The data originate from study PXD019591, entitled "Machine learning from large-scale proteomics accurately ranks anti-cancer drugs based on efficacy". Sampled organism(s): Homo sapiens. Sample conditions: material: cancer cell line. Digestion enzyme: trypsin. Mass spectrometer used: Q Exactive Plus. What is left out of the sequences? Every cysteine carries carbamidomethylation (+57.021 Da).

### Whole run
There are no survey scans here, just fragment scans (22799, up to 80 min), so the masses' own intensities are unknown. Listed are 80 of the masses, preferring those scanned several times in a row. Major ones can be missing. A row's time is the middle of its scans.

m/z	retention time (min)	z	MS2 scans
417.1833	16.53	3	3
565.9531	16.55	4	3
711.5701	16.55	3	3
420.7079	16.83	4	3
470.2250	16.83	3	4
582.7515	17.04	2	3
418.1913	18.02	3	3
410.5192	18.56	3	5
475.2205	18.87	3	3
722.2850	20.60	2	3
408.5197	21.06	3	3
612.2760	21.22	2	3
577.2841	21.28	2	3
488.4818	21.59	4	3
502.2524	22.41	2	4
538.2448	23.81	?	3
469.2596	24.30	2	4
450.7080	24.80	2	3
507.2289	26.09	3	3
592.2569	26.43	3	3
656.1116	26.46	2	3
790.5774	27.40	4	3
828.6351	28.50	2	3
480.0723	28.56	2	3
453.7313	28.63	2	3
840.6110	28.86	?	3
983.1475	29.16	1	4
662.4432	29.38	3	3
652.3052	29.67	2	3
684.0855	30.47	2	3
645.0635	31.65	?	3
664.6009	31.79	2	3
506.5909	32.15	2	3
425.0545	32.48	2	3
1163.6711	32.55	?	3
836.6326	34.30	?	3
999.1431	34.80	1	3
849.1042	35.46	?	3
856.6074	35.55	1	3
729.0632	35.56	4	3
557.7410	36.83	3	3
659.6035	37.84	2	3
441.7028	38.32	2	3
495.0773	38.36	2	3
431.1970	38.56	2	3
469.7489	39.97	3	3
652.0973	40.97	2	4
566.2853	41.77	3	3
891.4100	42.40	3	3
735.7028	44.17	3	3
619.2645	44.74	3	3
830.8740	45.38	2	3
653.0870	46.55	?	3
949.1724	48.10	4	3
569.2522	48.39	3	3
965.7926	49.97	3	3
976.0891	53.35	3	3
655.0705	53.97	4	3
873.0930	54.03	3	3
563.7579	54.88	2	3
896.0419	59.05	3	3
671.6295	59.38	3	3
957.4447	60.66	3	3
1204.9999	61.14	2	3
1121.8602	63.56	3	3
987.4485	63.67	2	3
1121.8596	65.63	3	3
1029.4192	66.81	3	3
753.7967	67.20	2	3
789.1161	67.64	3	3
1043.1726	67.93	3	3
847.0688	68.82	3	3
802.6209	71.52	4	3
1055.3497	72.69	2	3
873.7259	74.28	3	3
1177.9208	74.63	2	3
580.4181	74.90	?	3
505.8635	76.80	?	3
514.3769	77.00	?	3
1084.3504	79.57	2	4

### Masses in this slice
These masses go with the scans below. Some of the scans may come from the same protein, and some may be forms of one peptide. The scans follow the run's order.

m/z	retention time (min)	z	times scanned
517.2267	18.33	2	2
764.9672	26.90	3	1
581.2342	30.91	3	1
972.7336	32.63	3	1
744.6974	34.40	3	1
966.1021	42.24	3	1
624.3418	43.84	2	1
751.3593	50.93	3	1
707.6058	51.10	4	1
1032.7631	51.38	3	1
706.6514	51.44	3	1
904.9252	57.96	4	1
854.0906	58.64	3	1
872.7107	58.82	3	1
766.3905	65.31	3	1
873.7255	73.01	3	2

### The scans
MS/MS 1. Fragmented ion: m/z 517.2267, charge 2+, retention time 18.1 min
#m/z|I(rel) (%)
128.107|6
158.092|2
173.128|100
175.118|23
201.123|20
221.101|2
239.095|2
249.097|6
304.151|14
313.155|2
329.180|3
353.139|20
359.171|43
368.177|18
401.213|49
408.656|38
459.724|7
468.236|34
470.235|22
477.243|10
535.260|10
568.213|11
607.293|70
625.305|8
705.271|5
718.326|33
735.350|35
Explained peaks:
y1 +R 175.118
y3 +PE 401.213
y4 +S(ph) 568.213
y5 +H 705.271
y5++ 353.139
b2 +SI 201.123
b3 +Q 329.180
y1-NH3 158.092
y4-H3PO4 470.235
y5-H3PO4 607.293
y5-H3PO4++ 304.151
y6-H3PO4 735.350
y6-H3PO4++ 368.177
y6-NH3++ 408.656
b5-H3PO4 535.260
a2 173.128
prec-H3PO4++ 468.236
First choice: SIQHS(ph)PER
Estimated confidence: 0.99
Other candidates: none
Protein: Bcl-2-associated transcription factor 1 (BCLAF1, Q9NYF8)

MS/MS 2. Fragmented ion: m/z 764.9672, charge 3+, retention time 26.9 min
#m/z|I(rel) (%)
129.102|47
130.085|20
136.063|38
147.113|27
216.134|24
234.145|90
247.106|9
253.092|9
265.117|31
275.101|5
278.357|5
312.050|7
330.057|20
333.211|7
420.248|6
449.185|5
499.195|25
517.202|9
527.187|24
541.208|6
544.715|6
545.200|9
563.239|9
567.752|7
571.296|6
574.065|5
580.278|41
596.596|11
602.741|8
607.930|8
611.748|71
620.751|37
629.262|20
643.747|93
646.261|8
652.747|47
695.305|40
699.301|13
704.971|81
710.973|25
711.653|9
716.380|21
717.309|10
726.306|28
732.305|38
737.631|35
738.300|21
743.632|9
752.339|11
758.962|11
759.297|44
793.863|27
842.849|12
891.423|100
Explained peaks:
y1 +K 147.113
y2 +S 234.145
y3 +V 333.211
y4 +S 420.248
y5 +C 580.278
y6 +D 695.305
y8 +PV 891.423
y16+++ 629.262
b4 545.200
y1-H2O 129.102
y1-NH3 130.085
y2-H2O 216.134
y14-H3PO4++ 752.339
b2-H2O 275.101
b4-H2O 527.187
b9-H2O++ 544.715
b11-H3PO4++ 652.747
a2 265.117
a4 517.202
prec-H3PO4+++ 732.305
prec-CH4SO+++ 743.632
prec-H2O+++ 758.962
prec-NH3+++ 759.297
internal DH 253.092
First choice: EYDHM(ox)NGSRES(ph)PVDCSVSK
Estimated confidence: 0.80
Other candidates: EYDHM(ox)NGS(ph)RESPVDCSVSK 0.15
The peaks do not settle the modification site.
Protein: Friend leukemia integration 1 transcription factor (FLI1, Q01543)

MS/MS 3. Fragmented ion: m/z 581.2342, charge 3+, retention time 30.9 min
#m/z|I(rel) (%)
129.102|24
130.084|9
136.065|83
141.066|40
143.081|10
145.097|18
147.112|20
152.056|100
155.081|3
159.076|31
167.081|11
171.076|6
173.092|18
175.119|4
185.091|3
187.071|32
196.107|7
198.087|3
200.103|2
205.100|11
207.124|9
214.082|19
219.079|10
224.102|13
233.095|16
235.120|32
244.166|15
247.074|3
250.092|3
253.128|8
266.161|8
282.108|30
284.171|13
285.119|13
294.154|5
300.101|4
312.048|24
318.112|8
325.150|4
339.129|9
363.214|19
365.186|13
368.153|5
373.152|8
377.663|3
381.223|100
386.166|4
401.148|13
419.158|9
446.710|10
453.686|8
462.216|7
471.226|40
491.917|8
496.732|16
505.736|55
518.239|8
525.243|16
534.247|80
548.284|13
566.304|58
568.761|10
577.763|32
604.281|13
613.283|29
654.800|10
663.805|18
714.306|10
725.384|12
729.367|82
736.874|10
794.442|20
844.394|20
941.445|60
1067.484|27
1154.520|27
Explained peaks:
y1 +K 147.112
y2 +H 284.171
y3 +P 381.223
y5 +GQ 566.304
y6 +Y 729.367
y6++ 365.186
y7 +D 844.394
y8 +P 941.445
y8++ 471.226
b2 +AD 187.071
b3 +M 318.112
b4 +T 419.158
y1-H2O 129.102
y1-NH3 130.084
y2-H2O 266.161
y3-H2O 363.214
y9-H3PO4++ 505.736
y10-H3PO4 1067.484
y10-H3PO4++ 534.247
y11-H3PO4 1154.520
y11-H3PO4++ 577.763
y12-H3PO4++ 613.283
y13-H3PO4++ 663.805
b3-H2O 300.101
b4-H2O 401.148
a2 159.076
internal TA-CO 145.097
internal TA-H2O 155.081
internal TA 173.092
internal MT-CO 205.100
internal PH-CO 207.124
internal DM-CO 219.079
internal MT 233.095
internal PH 235.120
internal DM 247.074
First choice: ADMTASGS(ph)PDYGQPHK
Estimated confidence: 0.99
Other candidates: none
Protein: Friend leukemia integration 1 transcription factor (FLI1, Q01543)

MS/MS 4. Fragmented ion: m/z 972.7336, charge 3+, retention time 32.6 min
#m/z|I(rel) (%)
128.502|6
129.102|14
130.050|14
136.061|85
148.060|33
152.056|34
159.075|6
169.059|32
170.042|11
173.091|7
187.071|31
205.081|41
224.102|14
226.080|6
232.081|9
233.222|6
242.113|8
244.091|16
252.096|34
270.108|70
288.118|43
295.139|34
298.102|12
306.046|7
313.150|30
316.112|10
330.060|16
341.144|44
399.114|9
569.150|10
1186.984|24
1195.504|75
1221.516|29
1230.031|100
Explained peaks:
y1 +E 148.060
y2 +G 205.081
b2 +EG 187.071
b3 +T 288.118
y1-H2O 130.050
y3-H2O 316.112
b2-H2O 169.059
b3-H2O 270.108
b4-H2O 341.144
a2 159.075
First choice: EGTAPSENGETKAEEAQKTES(ph)VDNEGE
Estimated confidence: 0.25
Other candidates: EGTAPSENGETKAEEAQKT(ph)ESVDNEGE 0.10; EGTAPS(ph)ENGETKAEEAQKTESVDNEGE 0.10; EGTAPSENGET(ph)KAEEAQKTESVDNEGE 0.10
The peaks do not settle the modification site.
Protein: High mobility group nucleosome-binding domain-containing protein 3 (HMGN3, Q15651), if the peptide is right

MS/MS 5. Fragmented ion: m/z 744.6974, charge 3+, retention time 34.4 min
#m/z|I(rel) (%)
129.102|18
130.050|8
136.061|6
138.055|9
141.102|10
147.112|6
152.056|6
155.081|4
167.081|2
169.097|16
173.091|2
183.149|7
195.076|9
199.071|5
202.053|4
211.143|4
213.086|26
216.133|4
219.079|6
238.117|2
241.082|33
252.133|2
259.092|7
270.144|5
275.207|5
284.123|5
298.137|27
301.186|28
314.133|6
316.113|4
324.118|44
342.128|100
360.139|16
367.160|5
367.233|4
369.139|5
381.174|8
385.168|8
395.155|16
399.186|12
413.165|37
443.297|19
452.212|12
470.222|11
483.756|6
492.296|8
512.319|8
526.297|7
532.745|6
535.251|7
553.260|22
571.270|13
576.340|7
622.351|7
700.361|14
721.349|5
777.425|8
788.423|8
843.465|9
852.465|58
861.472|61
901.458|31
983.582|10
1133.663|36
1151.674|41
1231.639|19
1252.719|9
Explained peaks:
y1 +K 147.112
y2 +K 275.207
y4 +PA 443.297
y9 983.582
y9++ 492.296
y11 +PA 1151.674
y11++ 576.340
y12 +T 1252.719
y17++ 901.458
b1 +(ac)-S 130.050
b2 +E 259.092
b3 +T 360.139
y1-H2O 129.102
y5-H2O 512.319
y11-H2O 1133.663
y17-H3PO4++ 852.465
b2-H2O 241.082
b3-H2O 342.128
b4-H2O 413.165
internal AP-CO 141.102
internal TA-H2O 155.081
internal AP 169.097
internal TA 173.091
internal KS 216.133
internal TAP-H2O 252.133
internal TAP 270.144
internal PAE 298.137
internal ETAP 399.186
internal PAPVEK 622.351
First choice: (ac)-SETAPAET(ph)ATPAPVEKSPAKK
Estimated confidence: 0.60
Other candidates: (ac)-SETAPAETAT(ph)PAPVEKSPAKK 0.35
The peaks do not settle the modification site.
Protein: Histone H1.5 (H1-5, P16401)

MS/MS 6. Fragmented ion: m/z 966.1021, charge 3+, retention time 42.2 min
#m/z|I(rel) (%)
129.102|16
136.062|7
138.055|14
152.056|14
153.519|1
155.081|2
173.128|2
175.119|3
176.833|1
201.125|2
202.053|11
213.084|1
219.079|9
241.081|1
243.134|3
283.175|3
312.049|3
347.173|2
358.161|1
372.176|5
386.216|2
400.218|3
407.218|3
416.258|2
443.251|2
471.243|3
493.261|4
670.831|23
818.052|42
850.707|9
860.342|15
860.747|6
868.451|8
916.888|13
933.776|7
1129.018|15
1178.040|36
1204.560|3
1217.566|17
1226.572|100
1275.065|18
Explained peaks:
y1 +R 175.119
y3 +PN 386.216
y7++ 407.218
y9++ +AT 493.261
y12++ +PEE 670.831
y24+++ 850.707
b2 +AM(ox) 219.079
b3 +K 347.173
y11-NH3 1226.572
y23-H3PO4++ 1178.040
b2-CH4SO 155.081
b3-CH4SO 283.175
b23-H3PO4++ 1129.018
First choice: AM(ox)KPPGGESSNLFGS(ph)PEEATPSSRPNR
Estimated confidence: 0.65
Other candidates: AM(ox)KPPGGES(ph)SNLFGSPEEATPSSRPNR 0.10; AM(ox)KPPGGESS(ph)NLFGSPEEATPSSRPNR 0.10
The peaks do not settle the modification site.
Protein: Jupiter microtubule associated homolog 2 (JPT2, Q9H910)

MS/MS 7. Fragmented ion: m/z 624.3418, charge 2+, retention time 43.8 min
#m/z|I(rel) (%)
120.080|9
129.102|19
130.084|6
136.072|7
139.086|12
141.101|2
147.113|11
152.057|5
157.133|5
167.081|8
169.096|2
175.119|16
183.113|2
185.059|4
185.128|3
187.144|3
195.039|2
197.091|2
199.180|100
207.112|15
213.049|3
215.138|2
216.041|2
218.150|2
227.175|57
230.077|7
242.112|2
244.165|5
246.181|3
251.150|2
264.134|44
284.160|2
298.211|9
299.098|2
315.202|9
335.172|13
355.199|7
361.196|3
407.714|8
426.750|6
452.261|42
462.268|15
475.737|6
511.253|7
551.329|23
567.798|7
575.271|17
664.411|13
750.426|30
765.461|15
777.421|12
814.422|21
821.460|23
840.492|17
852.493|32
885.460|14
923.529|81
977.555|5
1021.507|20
Explained peaks:
y1 +K 147.113
y2 +V 246.181
y8++ 475.737
y9 +A 1021.507
y9++ 511.253
y10++ +L 567.798
b2 +LL 227.175
b3 +A 298.211
y1-H2O 129.102
y1-NH3 130.084
y3-H3PO4 315.202
y4-H3PO4 452.261
y5-H3PO4 551.329
y6-H3PO4 664.411
y7-H3PO4 765.461
y8-H3PO4 852.493
y8-H3PO4++ 426.750
y9-H3PO4 923.529
y9-H3PO4++ 462.268
a2 199.180
internal LA-CO 157.133
internal LA 185.128
internal TL-CO 187.144
internal TL 215.138
First choice: LLASTLVHS(ph)VK
Estimated confidence: 0.98
Other candidates: none
Protein: Bcl-2-associated transcription factor 1 (BCLAF1, Q9NYF8)

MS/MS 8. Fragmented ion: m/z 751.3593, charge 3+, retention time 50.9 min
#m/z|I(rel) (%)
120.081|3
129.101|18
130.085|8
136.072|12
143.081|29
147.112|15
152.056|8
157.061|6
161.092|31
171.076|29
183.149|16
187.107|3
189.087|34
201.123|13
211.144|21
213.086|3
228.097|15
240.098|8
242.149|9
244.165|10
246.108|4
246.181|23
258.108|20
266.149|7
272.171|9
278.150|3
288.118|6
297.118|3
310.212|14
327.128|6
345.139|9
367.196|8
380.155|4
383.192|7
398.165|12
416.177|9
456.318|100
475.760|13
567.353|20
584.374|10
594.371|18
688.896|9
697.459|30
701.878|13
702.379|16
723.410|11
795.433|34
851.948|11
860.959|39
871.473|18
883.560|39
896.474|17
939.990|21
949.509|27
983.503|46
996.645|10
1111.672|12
Explained peaks:
y1 +K 147.112
y2 +V 246.181
y4 +PI 456.318
y5 +Q 584.374
y6 +I 697.459
y8 +SV 883.560
y9 +L 996.645
y10 +D 1111.672
y12++ +HQ 688.896
b2 +ST 189.087
y1-H2O 129.101
y1-NH3 130.085
y5-NH3 567.353
y13-H3PO4++ 723.410
y15-H3PO4++ 795.433
y16-H3PO4++ 860.959
y17-H3PO4++ 896.474
y18-H3PO4++ 939.990
y19-H3PO4++ 983.503
b2-H2O 171.076
b3-H2O 258.108
b4-H2O 345.139
b5-H2O 416.177
a2 161.092
internal PI-CO 183.149
internal SV 187.107
internal LS 201.123
internal PI 211.144
internal SSA-H2O 228.097
internal IQ 242.149
internal SSA 246.108
internal PIV 310.212
First choice: STSSAMSGS(ph)HQDLSVIQPIVK
Estimated confidence: 0.75
Other candidates: STSSAMS(ph)GSHQDLSVIQPIVK 0.25
The peaks do not settle the modification site.
Protein: Rab-3A-interacting protein (RAB3IP, Q96QF0)

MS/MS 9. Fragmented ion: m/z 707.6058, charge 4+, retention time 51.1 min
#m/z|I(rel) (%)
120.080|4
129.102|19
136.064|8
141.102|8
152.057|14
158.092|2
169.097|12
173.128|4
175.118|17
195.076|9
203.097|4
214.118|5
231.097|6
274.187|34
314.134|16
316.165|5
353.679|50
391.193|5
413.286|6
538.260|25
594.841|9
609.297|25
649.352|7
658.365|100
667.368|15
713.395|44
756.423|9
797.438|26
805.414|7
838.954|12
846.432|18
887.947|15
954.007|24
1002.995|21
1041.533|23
Explained peaks:
y1 +R 175.118
y3 +SE 391.193
y4 +F 538.260
y5 +A 609.297
y6++ +P 353.679
y7 +V 805.414
b7 756.423
b10++ +YIR 594.841
b15++ 846.432
y1-NH3 158.092
b13-H3PO4++ 713.395
b15-H3PO4++ 797.438
b16-H2O++ 887.947
b18-H2O++ 1002.995
internal PA-CO 141.102
internal PA 169.097
internal VN 214.118
internal TE 231.097
internal PAF 316.165
immonium F 120.080
First choice: KVNVTVDYIRPAS(ph)PATETVPAFSER
Estimated confidence: 0.90
Other candidates: none
Protein: Staphylococcal nuclease domain-containing protein 1 (SND1, Q7KZF4)

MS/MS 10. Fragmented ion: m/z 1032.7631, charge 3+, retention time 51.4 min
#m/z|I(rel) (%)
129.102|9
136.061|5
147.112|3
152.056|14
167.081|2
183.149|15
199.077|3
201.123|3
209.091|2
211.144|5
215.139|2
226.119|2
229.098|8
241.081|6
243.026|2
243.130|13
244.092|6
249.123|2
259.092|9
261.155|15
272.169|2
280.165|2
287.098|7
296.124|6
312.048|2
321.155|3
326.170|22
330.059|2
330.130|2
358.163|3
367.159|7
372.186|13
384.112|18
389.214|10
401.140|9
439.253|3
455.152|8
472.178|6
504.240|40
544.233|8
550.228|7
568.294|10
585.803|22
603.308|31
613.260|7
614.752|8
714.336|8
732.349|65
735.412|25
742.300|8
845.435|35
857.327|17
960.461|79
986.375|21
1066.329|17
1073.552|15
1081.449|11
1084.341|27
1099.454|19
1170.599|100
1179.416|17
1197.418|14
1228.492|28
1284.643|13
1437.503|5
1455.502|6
Explained peaks: -
First choice: unknown

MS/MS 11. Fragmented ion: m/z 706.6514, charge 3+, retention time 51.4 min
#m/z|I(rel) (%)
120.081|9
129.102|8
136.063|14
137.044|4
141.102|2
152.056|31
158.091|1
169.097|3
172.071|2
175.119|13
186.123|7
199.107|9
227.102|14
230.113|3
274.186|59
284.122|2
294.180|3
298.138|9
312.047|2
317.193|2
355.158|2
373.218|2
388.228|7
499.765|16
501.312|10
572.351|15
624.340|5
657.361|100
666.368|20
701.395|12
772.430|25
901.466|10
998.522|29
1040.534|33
Explained peaks:
y1 +R 175.119
y3 +AA 317.193
y4 +A 388.228
y5 +L 501.312
y6 +A 572.351
y7 +E 701.395
y8 +A 772.430
y9 +E 901.466
y10 +P 998.522
y10++ 499.765
y1-NH3 158.091
internal PAD 284.122
internal EPA 298.138
First choice: ATT(ph)PADGEEPAPEAEALAAAR
Estimated confidence: 0.65
Other candidates: AT(ph)TPADGEEPAPEAEALAAAR 0.25
The peaks do not settle the modification site.
Protein: EKC/KEOPS complex subunit TP53RK (TP53RK, Q96S44)

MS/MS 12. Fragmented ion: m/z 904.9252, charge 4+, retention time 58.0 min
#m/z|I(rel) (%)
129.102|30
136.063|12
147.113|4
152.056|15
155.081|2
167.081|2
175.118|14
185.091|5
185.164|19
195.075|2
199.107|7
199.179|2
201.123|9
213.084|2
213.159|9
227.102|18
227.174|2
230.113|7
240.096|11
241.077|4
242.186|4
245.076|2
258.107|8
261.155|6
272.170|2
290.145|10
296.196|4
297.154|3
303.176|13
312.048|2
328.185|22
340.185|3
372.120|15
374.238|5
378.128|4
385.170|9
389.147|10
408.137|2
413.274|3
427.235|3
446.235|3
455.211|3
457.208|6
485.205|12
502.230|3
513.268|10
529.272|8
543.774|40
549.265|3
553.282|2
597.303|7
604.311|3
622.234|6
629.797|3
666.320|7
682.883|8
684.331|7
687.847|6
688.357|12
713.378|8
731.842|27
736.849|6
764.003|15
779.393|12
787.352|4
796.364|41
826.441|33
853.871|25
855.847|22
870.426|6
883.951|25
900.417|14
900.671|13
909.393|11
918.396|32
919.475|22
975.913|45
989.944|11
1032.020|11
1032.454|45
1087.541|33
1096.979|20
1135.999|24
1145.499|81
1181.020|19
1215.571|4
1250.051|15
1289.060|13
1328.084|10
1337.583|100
Explained peaks:
y1 +R 175.118
y2 +Q 303.176
y4 +PE 529.272
y8++ 543.774
y10++ +GD 629.797
y12++ +GF 731.842
y13++ +E 796.364
y14++ +D 853.871
y15++ +E 918.396
y16++ +D 975.913
y17++ +L 1032.454
y18++ +E 1096.979
y19++ +P 1145.499
y19+++ 764.003
y20++ +A 1181.020
y22++ +SE 1289.060
y23++ +P 1337.583
b2 +QE 258.107
b3 +M 389.147
b4 +L 502.230
y13-H2O++ 787.352
y15-H2O++ 909.393
b2-H2O 240.096
b3-NH3 372.120
b4-NH3 485.205
b5-H2O 597.303
b6-H2O 684.331
a2 230.113
prec-H2O++++ 900.417
prec-NH3++++ 900.671
internal PS-H2O 167.081
internal PS 185.091
internal PE-CO 199.107
internal LL-CO 199.179
internal LS 201.123
internal PE 227.102
internal LL 227.174
internal LK 242.186
internal DE 245.076
internal PEL 340.185
internal PSEA 385.170
internal PELD 455.211
First choice: QEMLLSLKPSEAPELDEDEGFGDWSQRPEQR
Estimated confidence: 0.99
Other candidates: none
Protein: Lymphocyte-specific protein 1 (LSP1, P33241)

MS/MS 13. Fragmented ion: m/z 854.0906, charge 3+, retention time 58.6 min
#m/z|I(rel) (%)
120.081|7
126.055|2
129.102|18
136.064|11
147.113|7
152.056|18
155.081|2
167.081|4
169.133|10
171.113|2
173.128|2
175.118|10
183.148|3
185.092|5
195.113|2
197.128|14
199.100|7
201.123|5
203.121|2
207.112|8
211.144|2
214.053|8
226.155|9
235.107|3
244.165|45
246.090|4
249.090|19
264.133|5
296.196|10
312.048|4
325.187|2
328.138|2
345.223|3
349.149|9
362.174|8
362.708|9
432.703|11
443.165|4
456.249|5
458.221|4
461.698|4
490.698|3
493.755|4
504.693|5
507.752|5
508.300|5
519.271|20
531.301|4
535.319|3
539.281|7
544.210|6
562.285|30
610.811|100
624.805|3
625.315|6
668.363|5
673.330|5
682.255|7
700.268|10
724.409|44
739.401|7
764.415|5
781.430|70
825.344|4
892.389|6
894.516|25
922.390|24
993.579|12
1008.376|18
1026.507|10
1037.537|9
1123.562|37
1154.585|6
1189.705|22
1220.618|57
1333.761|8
Explained peaks: -
First choice: not identified

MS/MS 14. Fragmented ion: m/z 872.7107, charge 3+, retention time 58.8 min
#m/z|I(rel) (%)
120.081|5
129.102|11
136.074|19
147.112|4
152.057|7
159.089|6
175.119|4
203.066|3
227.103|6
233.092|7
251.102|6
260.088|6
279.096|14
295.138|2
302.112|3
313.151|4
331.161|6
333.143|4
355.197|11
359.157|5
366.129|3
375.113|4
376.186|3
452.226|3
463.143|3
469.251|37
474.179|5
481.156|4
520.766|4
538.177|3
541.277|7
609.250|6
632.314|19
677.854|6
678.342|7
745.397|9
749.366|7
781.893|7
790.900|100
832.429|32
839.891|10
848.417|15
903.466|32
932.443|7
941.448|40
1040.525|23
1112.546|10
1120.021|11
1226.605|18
Explained peaks:
y1 +R 175.119
y14++ 839.891
b2 +YD 279.096
b3 +S 366.129
b4 +D 481.156
b5 +G 538.177
y5-H3PO4 469.251
y6-H3PO4 632.314
y7-H3PO4 745.397
y8-H3PO4 832.429
y9-H3PO4 903.466
y10-H3PO4 1040.525
y10-H3PO4++ 520.766
y11-H3PO4 1226.605
y12-H3PO4++ 677.854
y14-H3PO4++ 790.900
y15-H3PO4++ 848.417
y16-H3PO4++ 941.448
b4-H2O 463.143
a2 251.102
internal DS 203.066
internal PE 227.103
internal SDG 260.088
internal WD 302.112
internal PEK 355.197
internal SDGV 359.157
internal DSDG 375.113
internal PEKW 541.277
immonium Y 136.074
immonium W 159.089
First choice: YDSDGVWDPEKWHASLYPAS(ph)GR
Estimated confidence: 0.99
Other candidates: none
Protein: Eukaryotic translation initiation factor 4E transporter (EIF4ENIF1, Q9NRA8)

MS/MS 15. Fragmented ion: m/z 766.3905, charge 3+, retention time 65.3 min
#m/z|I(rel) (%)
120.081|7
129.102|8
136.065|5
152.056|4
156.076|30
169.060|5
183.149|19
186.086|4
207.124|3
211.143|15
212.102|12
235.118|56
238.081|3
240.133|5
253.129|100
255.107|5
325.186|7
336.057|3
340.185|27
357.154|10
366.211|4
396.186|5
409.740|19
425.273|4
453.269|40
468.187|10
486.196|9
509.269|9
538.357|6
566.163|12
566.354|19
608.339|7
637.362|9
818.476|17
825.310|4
Explained peaks:
y1 +H 156.076
y2 +P 253.129
y3 +I 366.211
y5 +EL 608.339
y7 +PI 818.476
y7++ 409.740
b2 +QG 186.086
y2-H2O 235.118
b2-NH3 169.060
b3-H3PO4 255.107
b3-NH3 336.057
b7-H2O 825.310
internal IP-CO 183.149
internal IP 211.143
internal PN 212.102
internal PNI 325.186
internal PIE 340.185
internal PSPN 396.186
internal IPIE 453.269
internal PSPNI 509.269
internal PIELI 566.354
immonium F 120.081
First choice: QGS(ph)FTIEKPSPNIPIELIPH
Estimated confidence: 0.50
Other candidates: QGSFTIEKPS(ph)PNIPIELIPH 0.35; QGSFT(ph)IEKPSPNIPIELIPH 0.05
The peaks do not settle the modification site.
Protein: Centrosomal protein of 170 kDa (CEP170, Q5SW79)

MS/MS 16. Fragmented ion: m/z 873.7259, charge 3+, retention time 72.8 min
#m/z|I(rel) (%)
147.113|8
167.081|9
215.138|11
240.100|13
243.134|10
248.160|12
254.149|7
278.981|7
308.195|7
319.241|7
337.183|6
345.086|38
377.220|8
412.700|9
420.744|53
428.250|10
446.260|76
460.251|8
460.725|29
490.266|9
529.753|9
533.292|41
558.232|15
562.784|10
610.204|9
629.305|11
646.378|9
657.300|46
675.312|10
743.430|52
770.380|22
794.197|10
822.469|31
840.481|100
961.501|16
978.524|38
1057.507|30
Explained peaks:
y1 +K 147.113
y2 +T 248.160
y4 +PT 446.260
y5 +S 533.292
y6 +L 646.378
y7 +P 743.430
y8 +P 840.481
y8++ 420.744
y4-H2O 428.250
y8-H2O 822.469
b5-H3PO4 558.232
b6-H3PO4 657.300
b7-H3PO4 770.380
internal TI 215.138
internal LE 243.134
internal PPL 308.195
First choice: T(ph)PS(ph)PLVLEGTIEQSS(ph)PPLSPTTK
Estimated confidence: 0.65
Other candidates: T(ph)PS(ph)PLVLEGTIEQS(ph)SPPLSPTTK 0.30
The peaks do not settle the modification site.
Protein: Lymphocyte-specific protein 1 (LSP1, P33241)

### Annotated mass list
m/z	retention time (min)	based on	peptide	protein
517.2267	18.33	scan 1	SIQHS(ph)PER	BCLAF1
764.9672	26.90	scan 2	EYDHM(ox)NGSRES(ph)PVDCSVSK (site uncertain)	FLI1
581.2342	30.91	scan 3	ADMTASGS(ph)PDYGQPHK	FLI1
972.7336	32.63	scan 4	EGTAPSENGETKAEEAQKTES(ph)VDNEGE (only a guess)	HMGN3, if the peptide is right
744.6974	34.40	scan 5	(ac)-SETAPAET(ph)ATPAPVEKSPAKK (site uncertain)	H1-5
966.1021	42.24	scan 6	AM(ox)KPPGGESSNLFGS(ph)PEEATPSSRPNR (site uncertain)	JPT2
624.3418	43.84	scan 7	LLASTLVHS(ph)VK	BCLAF1
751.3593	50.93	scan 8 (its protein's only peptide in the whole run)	STSSAMSGS(ph)HQDLSVIQPIVK (site uncertain)	RAB3IP (rests on one peptide)
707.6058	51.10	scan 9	KVNVTVDYIRPAS(ph)PATETVPAFSER	SND1
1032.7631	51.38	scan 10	not assigned	-
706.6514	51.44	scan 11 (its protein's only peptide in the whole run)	ATT(ph)PADGEEPAPEAEALAAAR (site uncertain)	TP53RK (rests on one peptide)
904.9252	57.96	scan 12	QEMLLSLKPSEAPELDEDEGFGDWSQRPEQR	LSP1
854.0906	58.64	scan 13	not assigned	-
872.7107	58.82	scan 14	YDSDGVWDPEKWHASLYPAS(ph)GR	EIF4ENIF1
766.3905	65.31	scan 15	QGS(ph)FTIEKPSPNIPIELIPH (site uncertain)	CEP170
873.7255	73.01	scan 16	T(ph)PS(ph)PLVLEGTIEQSS(ph)PPLSPTTK (site uncertain)	LSP1

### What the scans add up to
- Scans 1 and 7: 2 peptides of Bcl-2-associated transcription factor 1 (BCLAF1, Q9NYF8). These scans cover residues 264-271 and 570-580 of its 920 residues.
- Scans 2 and 3: 2 peptides of Friend leukemia integration 1 transcription factor (FLI1, Q01543). These scans cover residues 32-47 and 69-87 of its 452 residues.
- Scans 12 and 16: 2 peptides of Lymphocyte-specific protein 1 (LSP1, P33241). These scans cover residues 61-91 and 175-197 of its 339 residues.